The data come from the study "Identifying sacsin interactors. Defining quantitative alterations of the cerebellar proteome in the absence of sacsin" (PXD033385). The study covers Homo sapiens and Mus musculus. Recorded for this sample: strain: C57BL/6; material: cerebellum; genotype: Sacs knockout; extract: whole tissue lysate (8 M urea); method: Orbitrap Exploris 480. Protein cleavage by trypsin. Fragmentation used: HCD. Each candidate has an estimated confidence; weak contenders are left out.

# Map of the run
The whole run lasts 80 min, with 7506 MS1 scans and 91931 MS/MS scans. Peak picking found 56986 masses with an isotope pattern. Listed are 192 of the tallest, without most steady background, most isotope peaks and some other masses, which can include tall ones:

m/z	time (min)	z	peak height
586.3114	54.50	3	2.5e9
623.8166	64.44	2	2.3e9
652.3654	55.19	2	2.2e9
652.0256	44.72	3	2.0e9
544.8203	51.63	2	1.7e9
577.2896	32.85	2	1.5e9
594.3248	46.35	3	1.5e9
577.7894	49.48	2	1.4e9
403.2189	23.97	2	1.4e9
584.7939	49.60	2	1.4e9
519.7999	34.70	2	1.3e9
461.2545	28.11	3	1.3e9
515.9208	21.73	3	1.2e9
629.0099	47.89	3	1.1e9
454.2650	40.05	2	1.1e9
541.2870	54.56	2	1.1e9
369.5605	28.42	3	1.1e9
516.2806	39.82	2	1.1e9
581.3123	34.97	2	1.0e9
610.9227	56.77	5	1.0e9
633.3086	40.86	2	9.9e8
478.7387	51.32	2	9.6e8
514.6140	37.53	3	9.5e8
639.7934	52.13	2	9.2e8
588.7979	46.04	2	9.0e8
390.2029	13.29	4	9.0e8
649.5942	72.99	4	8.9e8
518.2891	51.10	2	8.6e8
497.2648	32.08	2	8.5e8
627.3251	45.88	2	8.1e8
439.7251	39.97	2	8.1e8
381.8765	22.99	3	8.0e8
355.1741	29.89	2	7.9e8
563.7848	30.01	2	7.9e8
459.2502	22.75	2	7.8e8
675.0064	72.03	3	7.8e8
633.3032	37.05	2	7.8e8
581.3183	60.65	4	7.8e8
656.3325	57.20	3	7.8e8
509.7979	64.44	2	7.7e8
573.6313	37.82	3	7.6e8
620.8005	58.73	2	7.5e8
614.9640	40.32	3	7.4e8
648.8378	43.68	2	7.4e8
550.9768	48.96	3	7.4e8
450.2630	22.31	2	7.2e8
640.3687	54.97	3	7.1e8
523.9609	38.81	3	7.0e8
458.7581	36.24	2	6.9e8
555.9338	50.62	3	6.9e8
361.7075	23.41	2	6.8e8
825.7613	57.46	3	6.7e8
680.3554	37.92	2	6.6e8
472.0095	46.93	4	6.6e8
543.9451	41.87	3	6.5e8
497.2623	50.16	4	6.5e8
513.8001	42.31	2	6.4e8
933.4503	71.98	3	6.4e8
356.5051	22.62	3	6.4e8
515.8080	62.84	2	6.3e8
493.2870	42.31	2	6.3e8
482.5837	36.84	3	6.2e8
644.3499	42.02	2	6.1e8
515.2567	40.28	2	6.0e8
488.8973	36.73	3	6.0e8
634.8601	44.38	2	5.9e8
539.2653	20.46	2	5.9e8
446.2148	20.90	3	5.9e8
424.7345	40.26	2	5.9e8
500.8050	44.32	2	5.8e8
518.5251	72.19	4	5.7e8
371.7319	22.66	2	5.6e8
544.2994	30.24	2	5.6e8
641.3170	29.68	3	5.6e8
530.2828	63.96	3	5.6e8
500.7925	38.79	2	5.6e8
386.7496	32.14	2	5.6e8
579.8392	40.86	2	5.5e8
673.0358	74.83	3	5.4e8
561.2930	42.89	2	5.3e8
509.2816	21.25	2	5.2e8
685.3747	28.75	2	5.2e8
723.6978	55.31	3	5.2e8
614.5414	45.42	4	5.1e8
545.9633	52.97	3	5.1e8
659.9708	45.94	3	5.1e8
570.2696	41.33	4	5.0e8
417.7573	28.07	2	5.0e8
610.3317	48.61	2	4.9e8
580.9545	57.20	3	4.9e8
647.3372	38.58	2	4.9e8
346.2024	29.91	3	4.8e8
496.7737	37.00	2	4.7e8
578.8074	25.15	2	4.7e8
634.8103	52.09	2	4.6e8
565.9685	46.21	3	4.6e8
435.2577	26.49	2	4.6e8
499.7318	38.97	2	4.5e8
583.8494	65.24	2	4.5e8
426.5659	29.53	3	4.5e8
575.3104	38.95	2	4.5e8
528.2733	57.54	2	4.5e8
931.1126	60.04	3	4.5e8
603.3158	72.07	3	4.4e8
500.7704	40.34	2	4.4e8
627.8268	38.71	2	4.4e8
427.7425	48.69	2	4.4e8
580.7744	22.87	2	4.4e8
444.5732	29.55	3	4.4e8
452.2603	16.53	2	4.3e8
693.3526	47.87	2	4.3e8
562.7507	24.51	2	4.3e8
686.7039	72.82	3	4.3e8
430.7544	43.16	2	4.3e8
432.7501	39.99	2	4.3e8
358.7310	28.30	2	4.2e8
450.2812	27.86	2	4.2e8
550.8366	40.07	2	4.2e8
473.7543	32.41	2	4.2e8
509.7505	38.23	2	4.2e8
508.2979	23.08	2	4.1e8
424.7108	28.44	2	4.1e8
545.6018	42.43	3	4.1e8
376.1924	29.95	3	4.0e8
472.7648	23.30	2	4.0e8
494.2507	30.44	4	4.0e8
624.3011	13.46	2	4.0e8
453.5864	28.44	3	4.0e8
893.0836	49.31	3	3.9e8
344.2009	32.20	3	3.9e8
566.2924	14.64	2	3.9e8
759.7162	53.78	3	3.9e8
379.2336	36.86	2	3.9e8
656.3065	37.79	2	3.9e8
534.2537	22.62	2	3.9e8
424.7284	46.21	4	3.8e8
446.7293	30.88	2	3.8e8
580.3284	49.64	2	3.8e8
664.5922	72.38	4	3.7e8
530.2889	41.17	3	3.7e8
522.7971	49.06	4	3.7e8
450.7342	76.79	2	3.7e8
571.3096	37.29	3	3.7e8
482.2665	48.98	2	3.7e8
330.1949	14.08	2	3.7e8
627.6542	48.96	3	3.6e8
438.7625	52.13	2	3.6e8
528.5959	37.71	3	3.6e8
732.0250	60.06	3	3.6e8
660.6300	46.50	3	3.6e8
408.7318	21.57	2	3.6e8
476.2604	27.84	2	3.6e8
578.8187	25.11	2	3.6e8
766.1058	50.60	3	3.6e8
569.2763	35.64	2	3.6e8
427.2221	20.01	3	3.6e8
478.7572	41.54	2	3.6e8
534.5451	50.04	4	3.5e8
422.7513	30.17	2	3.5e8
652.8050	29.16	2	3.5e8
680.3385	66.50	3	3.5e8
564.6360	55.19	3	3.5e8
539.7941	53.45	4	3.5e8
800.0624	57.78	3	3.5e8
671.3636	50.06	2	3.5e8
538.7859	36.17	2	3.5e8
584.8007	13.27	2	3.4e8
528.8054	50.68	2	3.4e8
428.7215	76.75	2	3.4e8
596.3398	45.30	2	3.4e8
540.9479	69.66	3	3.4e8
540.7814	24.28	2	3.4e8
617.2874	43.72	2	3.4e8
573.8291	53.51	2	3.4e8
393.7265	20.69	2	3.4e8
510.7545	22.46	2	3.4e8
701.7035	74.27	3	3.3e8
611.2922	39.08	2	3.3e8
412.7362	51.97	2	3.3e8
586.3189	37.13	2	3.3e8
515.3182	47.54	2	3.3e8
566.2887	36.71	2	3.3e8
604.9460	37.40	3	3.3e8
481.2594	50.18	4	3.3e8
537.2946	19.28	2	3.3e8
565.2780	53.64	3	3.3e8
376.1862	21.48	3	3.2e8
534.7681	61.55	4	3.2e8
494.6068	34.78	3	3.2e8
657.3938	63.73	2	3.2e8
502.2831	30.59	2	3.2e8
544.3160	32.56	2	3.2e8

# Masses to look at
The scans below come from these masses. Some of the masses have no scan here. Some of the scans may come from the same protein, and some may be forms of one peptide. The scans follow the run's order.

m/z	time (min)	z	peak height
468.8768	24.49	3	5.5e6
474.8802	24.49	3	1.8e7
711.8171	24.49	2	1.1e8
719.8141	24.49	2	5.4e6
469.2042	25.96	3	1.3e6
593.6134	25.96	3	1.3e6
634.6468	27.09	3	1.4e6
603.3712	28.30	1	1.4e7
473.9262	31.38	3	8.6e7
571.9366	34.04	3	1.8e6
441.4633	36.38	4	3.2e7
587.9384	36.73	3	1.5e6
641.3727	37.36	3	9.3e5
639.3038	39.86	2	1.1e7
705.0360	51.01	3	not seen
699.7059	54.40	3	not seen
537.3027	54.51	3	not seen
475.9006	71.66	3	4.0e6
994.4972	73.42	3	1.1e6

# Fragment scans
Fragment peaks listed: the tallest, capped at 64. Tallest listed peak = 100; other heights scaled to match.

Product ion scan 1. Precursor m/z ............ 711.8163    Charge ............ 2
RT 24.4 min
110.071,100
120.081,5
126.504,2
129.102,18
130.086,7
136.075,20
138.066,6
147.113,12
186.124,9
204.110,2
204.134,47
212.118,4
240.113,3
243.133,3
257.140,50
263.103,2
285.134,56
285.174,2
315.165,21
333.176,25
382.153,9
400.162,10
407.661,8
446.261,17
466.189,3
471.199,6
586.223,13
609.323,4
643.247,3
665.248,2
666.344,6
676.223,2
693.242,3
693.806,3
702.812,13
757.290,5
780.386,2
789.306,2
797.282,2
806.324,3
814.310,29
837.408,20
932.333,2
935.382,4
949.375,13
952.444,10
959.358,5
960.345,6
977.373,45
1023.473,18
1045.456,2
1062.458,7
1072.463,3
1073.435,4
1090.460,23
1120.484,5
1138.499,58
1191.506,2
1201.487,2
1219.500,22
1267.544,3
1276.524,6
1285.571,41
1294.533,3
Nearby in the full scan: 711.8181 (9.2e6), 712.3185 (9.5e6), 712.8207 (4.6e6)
Possible sequences: {"HFDADGNGYIEGK": "near certain, 99%"}
Source protein: Calretinin (Calb2, Q08331)
Ion assignments: [(147.113, "y1"), (204.134, "y2"), (333.176, "y3"), (446.261, "y4"), (609.323, "y5"), (666.344, "y6"), (780.386, "y7"), (837.408, "y8"), (952.444, "y9"), (1023.473, "y10"), (1138.499, "y11"), (1285.571, "y12"), (285.134, "b2"), (400.162, "b3"), (471.199, "b4"), (586.223, "b5"), (643.247, "b6"), (757.290, "b7"), (814.310, "b8"), (407.661, "b8 2+"), (977.373, "b9"), (1090.460, "b10"), (1219.500, "b11"), (1276.524, "b12"), (129.102, "y1-H2O"), (130.086, "y1-NH3"), (186.124, "y2-H2O"), (315.165, "y3-H2O"), (1120.484, "y11-H2O"), (382.153, "b3-H2O"), (797.282, "b8-NH3"), (959.358, "b9-H2O"), (960.345, "b9-NH3"), (1073.435, "b10-NH3"), (1201.487, "b11-H2O"), (257.140, "a2"), (949.375, "a9"), (1062.458, "a10"), (1191.506, "a11"), (702.812, "precursor-H2O 2+"), (243.133, "internal IE"), (263.103, "internal FD"), (110.071, "Imm-H"), (120.081, "Imm-F"), (136.075, "Imm-Y")]

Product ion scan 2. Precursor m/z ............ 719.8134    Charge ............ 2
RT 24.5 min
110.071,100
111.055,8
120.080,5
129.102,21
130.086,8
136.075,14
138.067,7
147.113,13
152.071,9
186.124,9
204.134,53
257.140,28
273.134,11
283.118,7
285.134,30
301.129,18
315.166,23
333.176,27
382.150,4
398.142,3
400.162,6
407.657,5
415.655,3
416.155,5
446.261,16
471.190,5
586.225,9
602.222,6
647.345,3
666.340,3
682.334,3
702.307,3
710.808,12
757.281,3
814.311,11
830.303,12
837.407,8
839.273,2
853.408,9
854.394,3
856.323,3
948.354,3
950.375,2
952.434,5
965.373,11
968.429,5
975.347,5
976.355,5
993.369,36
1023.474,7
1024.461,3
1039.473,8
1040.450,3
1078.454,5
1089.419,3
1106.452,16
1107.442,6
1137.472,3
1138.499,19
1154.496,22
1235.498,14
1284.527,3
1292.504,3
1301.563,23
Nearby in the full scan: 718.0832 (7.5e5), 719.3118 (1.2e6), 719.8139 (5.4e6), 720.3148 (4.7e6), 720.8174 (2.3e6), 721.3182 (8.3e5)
Possible sequences: no peptide assigned

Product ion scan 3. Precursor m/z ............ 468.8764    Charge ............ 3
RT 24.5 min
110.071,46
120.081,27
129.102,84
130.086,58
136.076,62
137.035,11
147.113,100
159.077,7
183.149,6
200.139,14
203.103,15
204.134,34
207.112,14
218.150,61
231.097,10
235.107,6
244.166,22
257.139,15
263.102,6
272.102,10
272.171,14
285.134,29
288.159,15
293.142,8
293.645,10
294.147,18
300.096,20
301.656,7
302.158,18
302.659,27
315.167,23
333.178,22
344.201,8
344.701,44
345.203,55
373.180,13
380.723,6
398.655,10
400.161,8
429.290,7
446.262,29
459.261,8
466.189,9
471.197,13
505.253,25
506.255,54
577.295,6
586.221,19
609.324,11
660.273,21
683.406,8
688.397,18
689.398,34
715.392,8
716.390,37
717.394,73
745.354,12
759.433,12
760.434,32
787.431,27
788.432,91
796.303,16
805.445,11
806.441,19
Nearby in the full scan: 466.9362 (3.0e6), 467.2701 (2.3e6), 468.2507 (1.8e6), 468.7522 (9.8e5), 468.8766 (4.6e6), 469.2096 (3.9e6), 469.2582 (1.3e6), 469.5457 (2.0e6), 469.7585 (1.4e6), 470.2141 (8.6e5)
Possible sequences: {"HFDAD(-h2o)GNGYIEGK": "long shot, 30%"}
Source protein: Calretinin (Calb2, Q08331), if the peptide is right
Ion assignments: [(147.113, "y1"), (204.134, "y2"), (333.178, "y3"), (446.262, "y4"), (609.324, "y5"), (285.134, "b2"), (400.161, "b3"), (471.197, "b4"), (796.303, "b8"), (398.655, "b8 2+"), (129.102, "y1-H2O"), (130.086, "y1-NH3"), (315.167, "y3-H2O"), (257.139, "a2"), (110.071, "Imm-H"), (120.081, "Imm-F"), (136.076, "Imm-Y")]

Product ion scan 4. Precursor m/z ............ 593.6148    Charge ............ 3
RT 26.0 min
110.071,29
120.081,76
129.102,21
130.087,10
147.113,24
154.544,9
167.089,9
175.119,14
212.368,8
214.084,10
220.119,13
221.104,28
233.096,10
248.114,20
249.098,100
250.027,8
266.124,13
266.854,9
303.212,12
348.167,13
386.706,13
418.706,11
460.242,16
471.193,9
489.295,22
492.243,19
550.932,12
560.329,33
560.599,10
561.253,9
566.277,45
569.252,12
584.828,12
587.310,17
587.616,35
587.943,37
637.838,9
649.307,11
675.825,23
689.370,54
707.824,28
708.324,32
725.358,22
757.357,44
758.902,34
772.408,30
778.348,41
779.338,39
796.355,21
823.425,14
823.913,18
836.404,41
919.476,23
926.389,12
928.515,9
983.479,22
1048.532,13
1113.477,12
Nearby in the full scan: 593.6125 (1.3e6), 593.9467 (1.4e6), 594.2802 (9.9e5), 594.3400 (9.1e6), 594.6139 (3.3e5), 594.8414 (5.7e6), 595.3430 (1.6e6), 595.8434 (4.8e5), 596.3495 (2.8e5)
Possible sequences: {"QHVGSSAEFM(ox)EAWRK": "near certain, 99%"}
Source protein: Calretinin (Calb2, Q08331)
Ion assignments: [(147.113, "y1"), (303.212, "y2"), (489.295, "y3"), (560.329, "y4"), (689.370, "y5"), (836.404, "y6"), (418.706, "y6 2+"), (983.479, "y7"), (492.243, "y7 2+"), (707.824, "y12 2+"), (757.357, "y13 2+"), (266.124, "b2"), (796.355, "b8"), (129.102, "y1-H2O"), (130.087, "y1-NH3"), (772.408, "y6-CH4SO"), (386.706, "y6-CH4SO 2+"), (919.476, "y7-CH4SO"), (460.242, "y7-CH4SO 2+"), (675.825, "y12-CH4SO 2+"), (725.358, "y13-CH4SO 2+"), (248.114, "b2-H2O"), (249.098, "b2-NH3"), (348.167, "b3-NH3"), (649.307, "b7-H2O"), (778.348, "b8-H2O"), (779.338, "b8-NH3"), (926.389, "b9-NH3"), (587.616, "precursor-H2O 3+"), (587.943, "precursor-NH3 3+"), (110.071, "Imm-H"), (120.081, "Imm-F"), (708.324, "y12 2+ M+1")]

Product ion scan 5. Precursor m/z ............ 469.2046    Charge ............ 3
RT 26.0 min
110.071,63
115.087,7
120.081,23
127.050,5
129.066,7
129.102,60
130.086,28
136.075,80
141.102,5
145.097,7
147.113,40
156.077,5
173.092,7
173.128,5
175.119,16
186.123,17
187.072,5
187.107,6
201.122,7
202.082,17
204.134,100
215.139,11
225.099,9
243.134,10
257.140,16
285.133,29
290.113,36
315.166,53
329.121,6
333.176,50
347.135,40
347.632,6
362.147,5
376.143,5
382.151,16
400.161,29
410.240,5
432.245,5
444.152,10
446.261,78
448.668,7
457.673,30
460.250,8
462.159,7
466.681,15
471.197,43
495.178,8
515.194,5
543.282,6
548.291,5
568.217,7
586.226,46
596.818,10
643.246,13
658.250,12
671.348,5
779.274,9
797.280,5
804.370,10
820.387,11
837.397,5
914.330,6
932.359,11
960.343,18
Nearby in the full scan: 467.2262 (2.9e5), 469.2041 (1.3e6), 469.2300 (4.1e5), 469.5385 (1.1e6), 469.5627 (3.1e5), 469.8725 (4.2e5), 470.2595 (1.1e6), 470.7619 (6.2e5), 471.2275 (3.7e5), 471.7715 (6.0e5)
Relative to scan 1, this peptide measures about 17.03 Da lighter. Shared peaks include that scan's b3, b4, b5, b6, y1, y2, y3 and y4. Moved by the same mass: scan 1's b8 to 797.280, b9 to 960.343, y8 to 820.387.
Possible sequences: {"HFDADGN(-nh3)GYIEGK": "likely, 75%"}
Source protein: Calretinin (Calb2, Q08331), if the peptide is right
Ion assignments: [(147.113, "y1"), (204.134, "y2"), (333.176, "y3"), (446.261, "y4"), (820.387, "y8"), (285.133, "b2"), (400.161, "b3"), (471.197, "b4"), (586.226, "b5"), (643.246, "b6"), (797.280, "b8"), (960.343, "b9"), (129.102, "y1-H2O"), (130.086, "y1-NH3"), (186.123, "y2-H2O"), (187.107, "y2-NH3"), (315.166, "y3-H2O"), (382.151, "b3-H2O"), (568.217, "b5-H2O"), (779.274, "b8-H2O"), (257.140, "a2"), (187.072, "internal DA"), (215.139, "internal IE-CO"), (243.134, "internal IE"), (110.071, "Imm-H"), (120.081, "Imm-F"), (136.075, "Imm-Y")]

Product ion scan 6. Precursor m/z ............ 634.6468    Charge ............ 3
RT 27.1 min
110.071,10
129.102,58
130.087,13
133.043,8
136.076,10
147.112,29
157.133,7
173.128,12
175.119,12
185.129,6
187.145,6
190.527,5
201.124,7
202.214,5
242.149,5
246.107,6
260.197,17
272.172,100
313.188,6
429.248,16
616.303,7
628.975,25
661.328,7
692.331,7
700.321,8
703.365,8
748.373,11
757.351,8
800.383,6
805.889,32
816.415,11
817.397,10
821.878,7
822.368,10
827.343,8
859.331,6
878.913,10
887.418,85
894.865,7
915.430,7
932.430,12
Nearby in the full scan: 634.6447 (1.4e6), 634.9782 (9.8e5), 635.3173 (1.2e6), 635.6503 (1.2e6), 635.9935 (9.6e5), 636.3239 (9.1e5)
Possible sequences: {"KYDTDRSGYIEANELK": "near certain, 99%"}
Source protein: Calretinin (Calb2, Q08331)
Ion assignments: [(147.112, "y1"), (260.197, "y2"), (703.365, "y6"), (748.373, "y13 2+"), (805.889, "y14 2+"), (887.418, "y15 2+"), (700.321, "b12 2+"), (757.351, "b13 2+"), (821.878, "b14 2+"), (129.102, "y1-H2O"), (130.087, "y1-NH3"), (878.913, "y15-NH3 2+"), (246.107, "b4-NH3 2+"), (628.975, "precursor-NH3 3+"), (136.076, "Imm-Y")]

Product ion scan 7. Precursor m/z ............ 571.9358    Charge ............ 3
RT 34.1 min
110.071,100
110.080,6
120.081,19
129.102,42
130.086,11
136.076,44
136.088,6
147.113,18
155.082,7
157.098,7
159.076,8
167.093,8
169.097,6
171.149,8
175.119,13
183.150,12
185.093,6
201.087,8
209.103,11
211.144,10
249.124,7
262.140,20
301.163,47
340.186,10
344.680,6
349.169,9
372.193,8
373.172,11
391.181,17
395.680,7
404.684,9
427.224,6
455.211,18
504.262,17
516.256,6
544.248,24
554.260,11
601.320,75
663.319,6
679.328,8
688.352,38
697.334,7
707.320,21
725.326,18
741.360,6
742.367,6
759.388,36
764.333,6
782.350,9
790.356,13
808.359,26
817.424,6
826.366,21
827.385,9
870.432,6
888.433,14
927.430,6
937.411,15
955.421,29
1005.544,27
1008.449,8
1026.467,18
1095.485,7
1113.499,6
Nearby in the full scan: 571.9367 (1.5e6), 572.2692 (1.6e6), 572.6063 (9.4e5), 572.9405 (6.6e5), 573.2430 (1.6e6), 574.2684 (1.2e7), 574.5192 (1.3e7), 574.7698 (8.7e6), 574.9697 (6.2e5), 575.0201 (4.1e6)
Possible sequences: {"EFREYTEASPLEDK": "near certain, 99%"}
Source protein: Intermembrane lipid transfer protein VPS13A (Vps13a, Q5H8C4)
Ion assignments: [(147.113, "y1"), (262.140, "y2"), (391.181, "y3"), (504.262, "y4"), (601.320, "y5"), (301.163, "y5 2+"), (688.352, "y6"), (344.680, "y6 2+"), (759.388, "y7"), (888.433, "y8"), (725.326, "b5"), (826.366, "b6"), (955.421, "b7"), (129.102, "y1-H2O"), (130.086, "y1-NH3"), (373.172, "y3-H2O"), (742.367, "y7-NH3"), (544.248, "b4-H2O"), (707.320, "b5-H2O"), (808.359, "b6-H2O"), (404.684, "b6-H2O 2+"), (937.411, "b7-H2O"), (1008.449, "b8-H2O"), (1095.485, "b9-H2O"), (249.124, "a2"), (697.334, "a5"), (157.098, "internal SP-CO"), (159.076, "internal AS"), (183.150, "internal PL-CO"), (185.093, "internal SP"), (201.087, "internal EA"), (211.144, "internal PL"), (340.186, "internal PLE"), (455.211, "internal PLED"), (120.081, "Imm-F"), (136.076, "Imm-Y")]

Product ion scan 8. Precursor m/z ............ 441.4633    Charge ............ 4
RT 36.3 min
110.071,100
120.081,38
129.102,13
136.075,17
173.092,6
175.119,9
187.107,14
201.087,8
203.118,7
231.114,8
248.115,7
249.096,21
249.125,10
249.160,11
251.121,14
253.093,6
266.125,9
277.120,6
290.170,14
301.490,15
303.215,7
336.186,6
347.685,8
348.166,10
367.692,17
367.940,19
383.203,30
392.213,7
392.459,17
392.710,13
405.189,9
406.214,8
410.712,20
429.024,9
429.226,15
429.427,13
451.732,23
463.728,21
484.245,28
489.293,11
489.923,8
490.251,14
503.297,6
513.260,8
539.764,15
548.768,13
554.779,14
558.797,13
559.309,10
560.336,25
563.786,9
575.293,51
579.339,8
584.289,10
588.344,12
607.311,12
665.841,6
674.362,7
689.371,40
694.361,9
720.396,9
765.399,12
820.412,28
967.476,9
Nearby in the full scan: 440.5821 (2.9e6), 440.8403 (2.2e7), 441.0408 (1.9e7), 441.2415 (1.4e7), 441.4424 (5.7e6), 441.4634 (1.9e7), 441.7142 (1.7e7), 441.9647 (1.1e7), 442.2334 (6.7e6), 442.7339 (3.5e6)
Against scan 4, this peptide measures about 16.00 Da lighter. Recurring here: that scan's b2, y2, y3, y4 and y5. Shifted by that mass, divided by the ion's charge: that scan's y6 to 820.412, y6 2+ to 410.712, y7 to 967.476, y7 2+ to 484.245.
Possible sequences: {"QHVGSSAEFMEAWRK": "near certain, 99%"}
Source protein: Calretinin (Calb2, Q08331)
Ion assignments: [(303.215, "y2"), (489.293, "y3"), (560.336, "y4"), (689.371, "y5"), (820.412, "y6"), (410.712, "y6 2+"), (967.476, "y7"), (484.245, "y7 2+"), (548.768, "y8 2+"), (584.289, "y9 2+"), (266.125, "b2"), (129.102, "y1-H2O"), (336.186, "y5-H2O 2+"), (539.764, "y8-H2O 2+"), (248.115, "b2-H2O"), (249.096, "b2-NH3"), (348.166, "b3-NH3"), (405.189, "b4-NH3"), (173.092, "internal AE-CO"), (201.087, "internal AE"), (249.125, "internal EF-CO"), (277.120, "internal EF"), (110.071, "Imm-H"), (120.081, "Imm-F")]

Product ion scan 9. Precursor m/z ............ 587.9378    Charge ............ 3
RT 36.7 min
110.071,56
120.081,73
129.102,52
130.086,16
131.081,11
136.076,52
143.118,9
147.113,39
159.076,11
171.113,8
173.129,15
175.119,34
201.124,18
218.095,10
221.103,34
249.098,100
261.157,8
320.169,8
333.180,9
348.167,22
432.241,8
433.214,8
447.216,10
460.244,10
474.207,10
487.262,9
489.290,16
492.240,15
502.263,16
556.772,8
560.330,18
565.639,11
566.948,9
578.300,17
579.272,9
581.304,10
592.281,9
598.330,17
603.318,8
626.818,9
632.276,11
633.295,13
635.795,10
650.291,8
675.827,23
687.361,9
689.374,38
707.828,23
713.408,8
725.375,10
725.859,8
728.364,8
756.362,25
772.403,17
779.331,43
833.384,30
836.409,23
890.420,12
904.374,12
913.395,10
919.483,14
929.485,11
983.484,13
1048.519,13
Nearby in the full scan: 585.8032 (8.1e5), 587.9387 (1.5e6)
Compared with scan 4, this peptide measures about 17.03 Da lighter. The peaks in common include that scan's y1, y3, y4, y5, y6, y7, y7 2+ and y12 2+. Shifted by that mass: scan 4's b2 to 249.098, b8 to 779.331.
Possible sequences: {"(pyro)-QHVGSSAEFM(ox)EAWRK": "near certain, 99%"}
Source protein: Calretinin (Calb2, Q08331)
Ion assignments: [(147.113, "y1"), (489.290, "y3"), (560.330, "y4"), (689.374, "y5"), (836.409, "y6"), (983.484, "y7"), (492.240, "y7 2+"), (592.281, "y9 2+"), (635.795, "y10 2+"), (707.828, "y12 2+"), (249.098, "b2"), (348.167, "b3"), (650.291, "b7"), (779.331, "b8"), (129.102, "y1-H2O"), (130.086, "y1-NH3"), (919.483, "y7-CH4SO"), (460.244, "y7-CH4SO 2+"), (1048.519, "y8-CH4SO"), (675.827, "y12-CH4SO 2+"), (474.207, "b5-H2O"), (632.276, "b7-H2O"), (221.103, "a2"), (320.169, "a3"), (131.081, "internal SA-CO"), (159.076, "internal SA"), (110.071, "Imm-H"), (120.081, "Imm-F")]

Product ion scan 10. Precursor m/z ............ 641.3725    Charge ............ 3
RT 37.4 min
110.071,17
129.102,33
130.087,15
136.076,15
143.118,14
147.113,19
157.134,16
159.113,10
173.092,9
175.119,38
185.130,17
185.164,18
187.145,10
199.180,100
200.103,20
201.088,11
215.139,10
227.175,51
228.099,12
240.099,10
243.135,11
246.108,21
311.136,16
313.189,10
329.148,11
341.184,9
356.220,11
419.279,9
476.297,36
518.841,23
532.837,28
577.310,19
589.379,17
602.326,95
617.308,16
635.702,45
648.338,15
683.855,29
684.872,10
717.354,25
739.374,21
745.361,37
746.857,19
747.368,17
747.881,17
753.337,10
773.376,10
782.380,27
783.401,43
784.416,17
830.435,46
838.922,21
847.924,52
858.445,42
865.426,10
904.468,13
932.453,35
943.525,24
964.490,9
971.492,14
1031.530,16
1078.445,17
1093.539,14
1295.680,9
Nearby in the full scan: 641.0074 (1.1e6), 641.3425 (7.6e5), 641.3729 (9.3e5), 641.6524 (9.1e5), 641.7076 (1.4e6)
Possible sequences: {"RRVVLVNNILQNAQER": "very likely, 90%"}
Source protein: SNARE-associated protein Snapin (Snapin, Q9Z266)
Ion assignments: [(175.119, "y1"), (617.308, "y5"), (745.361, "y6"), (858.445, "y7"), (419.279, "b7 2+"), (476.297, "b8 2+"), (532.837, "b9 2+"), (589.379, "b10 2+"), (635.702, "precursor-NH3 3+")]

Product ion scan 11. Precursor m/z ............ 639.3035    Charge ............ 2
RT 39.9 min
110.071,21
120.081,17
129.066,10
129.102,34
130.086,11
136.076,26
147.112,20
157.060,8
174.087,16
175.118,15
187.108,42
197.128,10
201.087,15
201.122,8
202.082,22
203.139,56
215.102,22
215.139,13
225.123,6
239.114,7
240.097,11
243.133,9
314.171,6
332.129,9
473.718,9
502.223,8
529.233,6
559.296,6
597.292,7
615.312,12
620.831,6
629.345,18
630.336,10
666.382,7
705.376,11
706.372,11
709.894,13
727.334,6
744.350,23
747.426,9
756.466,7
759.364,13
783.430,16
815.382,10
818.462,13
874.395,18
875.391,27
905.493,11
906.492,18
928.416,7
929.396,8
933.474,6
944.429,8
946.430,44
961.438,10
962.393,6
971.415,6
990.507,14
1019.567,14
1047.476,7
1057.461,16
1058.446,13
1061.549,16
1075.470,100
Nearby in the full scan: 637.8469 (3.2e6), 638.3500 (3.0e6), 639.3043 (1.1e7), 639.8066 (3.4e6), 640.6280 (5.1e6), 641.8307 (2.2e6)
Possible sequences: {"NSDGKIEMAELA": "near certain, 99%"}
Source protein: Calretinin (Calb2, Q08331)
Ion assignments: [(203.139, "y2"), (202.082, "b2"), (502.223, "b5"), (615.312, "b6"), (744.350, "b7"), (875.391, "b8"), (946.430, "b9"), (473.718, "b9 2+"), (1075.470, "b10"), (314.171, "y3-H2O"), (597.292, "b6-H2O"), (928.416, "b9-H2O"), (929.396, "b9-NH3"), (1057.461, "b10-H2O"), (1058.446, "b10-NH3"), (529.233, "b10-H2O 2+"), (174.087, "a2"), (1047.476, "a10"), (332.129, "internal EMA")]

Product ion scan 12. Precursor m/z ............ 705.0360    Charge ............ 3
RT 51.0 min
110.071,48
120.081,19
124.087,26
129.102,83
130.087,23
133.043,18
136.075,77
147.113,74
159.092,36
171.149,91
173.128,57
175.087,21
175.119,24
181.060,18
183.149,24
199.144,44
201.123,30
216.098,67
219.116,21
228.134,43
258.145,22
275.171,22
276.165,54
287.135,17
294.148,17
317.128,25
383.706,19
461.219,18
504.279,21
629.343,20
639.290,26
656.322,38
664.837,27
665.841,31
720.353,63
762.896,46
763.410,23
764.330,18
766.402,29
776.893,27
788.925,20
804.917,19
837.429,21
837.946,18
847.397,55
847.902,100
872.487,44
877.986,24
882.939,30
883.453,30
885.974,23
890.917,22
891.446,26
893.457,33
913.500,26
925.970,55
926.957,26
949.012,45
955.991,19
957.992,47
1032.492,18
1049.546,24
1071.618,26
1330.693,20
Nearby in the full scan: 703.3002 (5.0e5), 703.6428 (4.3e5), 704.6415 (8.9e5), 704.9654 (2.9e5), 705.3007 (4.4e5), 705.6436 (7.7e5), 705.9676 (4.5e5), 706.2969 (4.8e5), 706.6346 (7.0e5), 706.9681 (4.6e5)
Possible sequences: {"VVELDNIPVRLTPSGNDM(ox)K": "very likely, 90%"}
Source protein: Intermembrane lipid transfer protein VPS13A (Vps13a, Q5H8C4)
Ion assignments: [(147.113, "y1"), (294.148, "y2"), (764.330, "y7"), (1330.693, "y12"), (665.841, "y12 2+"), (893.457, "y16 2+"), (957.992, "y17 2+"), (199.144, "b2"), (129.102, "y1-H2O"), (130.087, "y1-NH3"), (766.402, "b7-NH3"), (171.149, "a2")]

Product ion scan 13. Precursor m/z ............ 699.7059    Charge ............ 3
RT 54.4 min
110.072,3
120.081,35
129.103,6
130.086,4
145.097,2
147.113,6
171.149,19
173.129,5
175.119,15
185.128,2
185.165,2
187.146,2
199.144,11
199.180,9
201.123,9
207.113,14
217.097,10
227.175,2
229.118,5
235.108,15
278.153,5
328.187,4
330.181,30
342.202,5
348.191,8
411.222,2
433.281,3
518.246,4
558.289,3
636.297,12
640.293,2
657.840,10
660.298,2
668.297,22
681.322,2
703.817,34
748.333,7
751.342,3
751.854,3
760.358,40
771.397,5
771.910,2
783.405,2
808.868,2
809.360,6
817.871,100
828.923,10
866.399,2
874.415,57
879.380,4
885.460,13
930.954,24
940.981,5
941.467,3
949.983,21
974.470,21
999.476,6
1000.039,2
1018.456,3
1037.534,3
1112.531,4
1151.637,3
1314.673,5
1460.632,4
Relative to scan 12, the neutral mass is about 15.99 Da lighter. Shared peaks include scan 12's b2 and y1. Moved by the same mass, divided by the ion's charge: scan 12's y2 to 278.153, y7 to 748.333, y12 to 1314.673, y12 2+ to 657.840, y16 2+ to 885.460.
Possible sequences: {"VVELDNIPVRLTPSGNDMK": "very likely, 90%"}
Source protein: Intermembrane lipid transfer protein VPS13A (Vps13a, Q5H8C4)
Ion assignments: [(147.113, "y1"), (278.153, "y2"), (748.333, "y7"), (1314.673, "y12"), (657.840, "y12 2+"), (771.397, "y14 2+"), (828.923, "y15 2+"), (885.460, "y16 2+"), (949.983, "y17 2+"), (199.144, "b2"), (328.187, "b3"), (129.103, "y1-H2O"), (130.086, "y1-NH3"), (940.981, "y17-H2O 2+"), (941.467, "y17-NH3 2+"), (171.149, "a2")]

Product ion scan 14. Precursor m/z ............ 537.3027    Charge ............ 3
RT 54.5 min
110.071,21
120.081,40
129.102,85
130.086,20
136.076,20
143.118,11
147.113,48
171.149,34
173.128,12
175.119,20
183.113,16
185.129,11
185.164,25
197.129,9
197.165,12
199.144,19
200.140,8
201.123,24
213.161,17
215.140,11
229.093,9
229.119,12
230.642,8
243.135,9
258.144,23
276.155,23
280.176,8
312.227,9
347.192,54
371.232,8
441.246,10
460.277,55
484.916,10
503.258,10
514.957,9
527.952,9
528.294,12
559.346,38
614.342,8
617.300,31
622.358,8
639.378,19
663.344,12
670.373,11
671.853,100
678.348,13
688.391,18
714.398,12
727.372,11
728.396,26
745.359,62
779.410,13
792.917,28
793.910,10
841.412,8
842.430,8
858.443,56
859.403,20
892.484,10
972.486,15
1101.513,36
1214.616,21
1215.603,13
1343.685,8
Relative to scan 10, this peptide measures about 312.21 Da lighter. Shared peaks include that scan's y1, y5, y6 and y7.
Possible sequences: {"VVLVNNILQNAQER": "near certain, 99%"}
Source protein: SNARE-associated protein Snapin (Snapin, Q9Z266)
Ion assignments: [(175.119, "y1"), (503.258, "y4"), (617.300, "y5"), (745.359, "y6"), (858.443, "y7"), (199.144, "b2"), (312.227, "b3"), (639.378, "b6"), (841.412, "y7-NH3"), (622.358, "b6-NH3"), (171.149, "a2"), (441.246, "internal LVNN")]

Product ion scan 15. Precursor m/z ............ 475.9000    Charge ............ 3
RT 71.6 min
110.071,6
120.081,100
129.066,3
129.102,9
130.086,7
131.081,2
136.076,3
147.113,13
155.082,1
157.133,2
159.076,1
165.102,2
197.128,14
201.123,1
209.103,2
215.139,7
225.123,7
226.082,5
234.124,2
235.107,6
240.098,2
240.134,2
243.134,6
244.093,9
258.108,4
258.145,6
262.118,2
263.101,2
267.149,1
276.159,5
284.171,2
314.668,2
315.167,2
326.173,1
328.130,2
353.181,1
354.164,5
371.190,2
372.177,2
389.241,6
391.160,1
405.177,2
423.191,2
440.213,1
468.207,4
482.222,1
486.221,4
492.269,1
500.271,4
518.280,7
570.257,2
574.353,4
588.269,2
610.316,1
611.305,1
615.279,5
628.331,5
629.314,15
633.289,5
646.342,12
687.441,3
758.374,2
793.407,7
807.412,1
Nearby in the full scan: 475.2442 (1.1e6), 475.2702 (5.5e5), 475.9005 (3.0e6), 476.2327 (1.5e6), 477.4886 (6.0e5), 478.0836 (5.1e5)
Possible sequences: {"ELENFFQELEK": "near certain, 99%"}
Source protein: Calretinin (Calb2, Q08331)
Ion assignments: [(147.113, "y1"), (276.159, "y2"), (389.241, "y3"), (518.280, "y4"), (646.342, "y5"), (793.407, "y6"), (243.134, "b2"), (372.177, "b3"), (486.221, "b4"), (633.289, "b5"), (129.102, "y1-H2O"), (130.086, "y1-NH3"), (258.145, "y2-H2O"), (500.271, "y4-H2O"), (628.331, "y5-H2O"), (629.314, "y5-NH3"), (314.668, "y5-H2O 2+"), (225.123, "b2-H2O"), (354.164, "b3-H2O"), (468.207, "b4-H2O"), (615.279, "b5-H2O"), (215.139, "a2"), (226.082, "internal EN-H2O"), (234.124, "internal NF-CO"), (240.098, "internal QE-H2O"), (244.093, "internal EN"), (258.108, "internal QE"), (262.118, "internal NF"), (353.181, "internal QEL-H2O"), (371.190, "internal QEL"), (391.160, "internal ENF"), (405.177, "internal FQE"), (120.081, "Imm-F")]

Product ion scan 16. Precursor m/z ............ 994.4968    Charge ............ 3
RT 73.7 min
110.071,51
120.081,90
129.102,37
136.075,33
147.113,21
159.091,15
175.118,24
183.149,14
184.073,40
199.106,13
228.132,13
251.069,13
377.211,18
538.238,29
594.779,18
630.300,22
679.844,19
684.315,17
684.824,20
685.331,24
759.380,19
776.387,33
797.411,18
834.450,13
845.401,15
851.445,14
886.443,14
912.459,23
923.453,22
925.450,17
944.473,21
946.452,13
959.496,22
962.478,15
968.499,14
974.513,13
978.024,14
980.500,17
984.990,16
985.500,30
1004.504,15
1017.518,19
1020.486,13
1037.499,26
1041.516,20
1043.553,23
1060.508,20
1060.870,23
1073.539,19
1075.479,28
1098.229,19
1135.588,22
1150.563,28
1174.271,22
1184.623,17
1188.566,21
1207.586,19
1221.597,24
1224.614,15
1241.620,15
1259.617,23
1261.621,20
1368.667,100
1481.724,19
Possible sequences: {"NSDGKIEMAELAQILPTEENFLLCFR": "likely, 70%"}
Source protein: Calretinin (Calb2, Q08331), if the peptide is right
Ion assignments: [(175.118, "y1"), (912.459, "y7"), (1041.516, "y8"), (1368.667, "y11"), (684.824, "y11 2+"), (1481.724, "y12"), (1075.479, "b10"), (538.238, "b10 2+"), (1188.566, "b11"), (594.779, "b11 2+"), (1259.617, "b12"), (630.300, "b12 2+"), (184.073, "b2-H2O"), (685.331, "b13-H2O 2+"), (962.478, "b18-NH3 2+"), (120.081, "Imm-F")]

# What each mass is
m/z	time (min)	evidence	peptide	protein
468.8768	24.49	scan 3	HFDAD(-h2o)GNGYIEGK (only a guess)	Calb2, if the peptide is right
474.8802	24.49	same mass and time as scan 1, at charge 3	HFDADGNGYIEGK	Calb2
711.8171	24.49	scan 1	HFDADGNGYIEGK	Calb2
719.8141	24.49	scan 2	no label	-
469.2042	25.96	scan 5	HFDADGN(-nh3)GYIEGK (uncertain)	Calb2, if the peptide is right
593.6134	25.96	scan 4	QHVGSSAEFM(ox)EAWRK	Calb2
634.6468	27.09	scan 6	KYDTDRSGYIEANELK	Calb2
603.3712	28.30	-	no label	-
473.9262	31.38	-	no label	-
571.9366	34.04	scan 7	EFREYTEASPLEDK	Vps13a
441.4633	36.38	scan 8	QHVGSSAEFMEAWRK	Calb2
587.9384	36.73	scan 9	(pyro)-QHVGSSAEFM(ox)EAWRK	Calb2
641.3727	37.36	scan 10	RRVVLVNNILQNAQER	Snapin
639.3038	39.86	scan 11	NSDGKIEMAELA	Calb2
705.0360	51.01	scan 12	VVELDNIPVRLTPSGNDM(ox)K	Vps13a
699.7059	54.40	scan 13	VVELDNIPVRLTPSGNDMK	Vps13a
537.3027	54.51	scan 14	VVLVNNILQNAQER	Snapin
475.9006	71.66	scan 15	ELENFFQELEK	Calb2
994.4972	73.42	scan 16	NSDGKIEMAELAQILPTEENFLLCFR (uncertain)	Calb2, if the peptide is right

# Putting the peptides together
- Scans 1, 4, 6, 8, 9, 11 and 15: 5 peptides of Calretinin (Calb2, Q08331). These scans cover residues 27-50, 78-89 and 104-133 of its 271 residues. Scans 3, 5 and 16 may belong here too.
- Scans 7, 12 and 13: 2 peptides of Intermembrane lipid transfer protein VPS13A (Vps13a, Q5H8C4). These scans cover residues 2573-2605 of its 3166 residues.
- Scans 10 and 14: 2 peptides of SNARE-associated protein Snapin (Snapin, Q9Z266). These scans cover residues 90-105 of its 136 residues.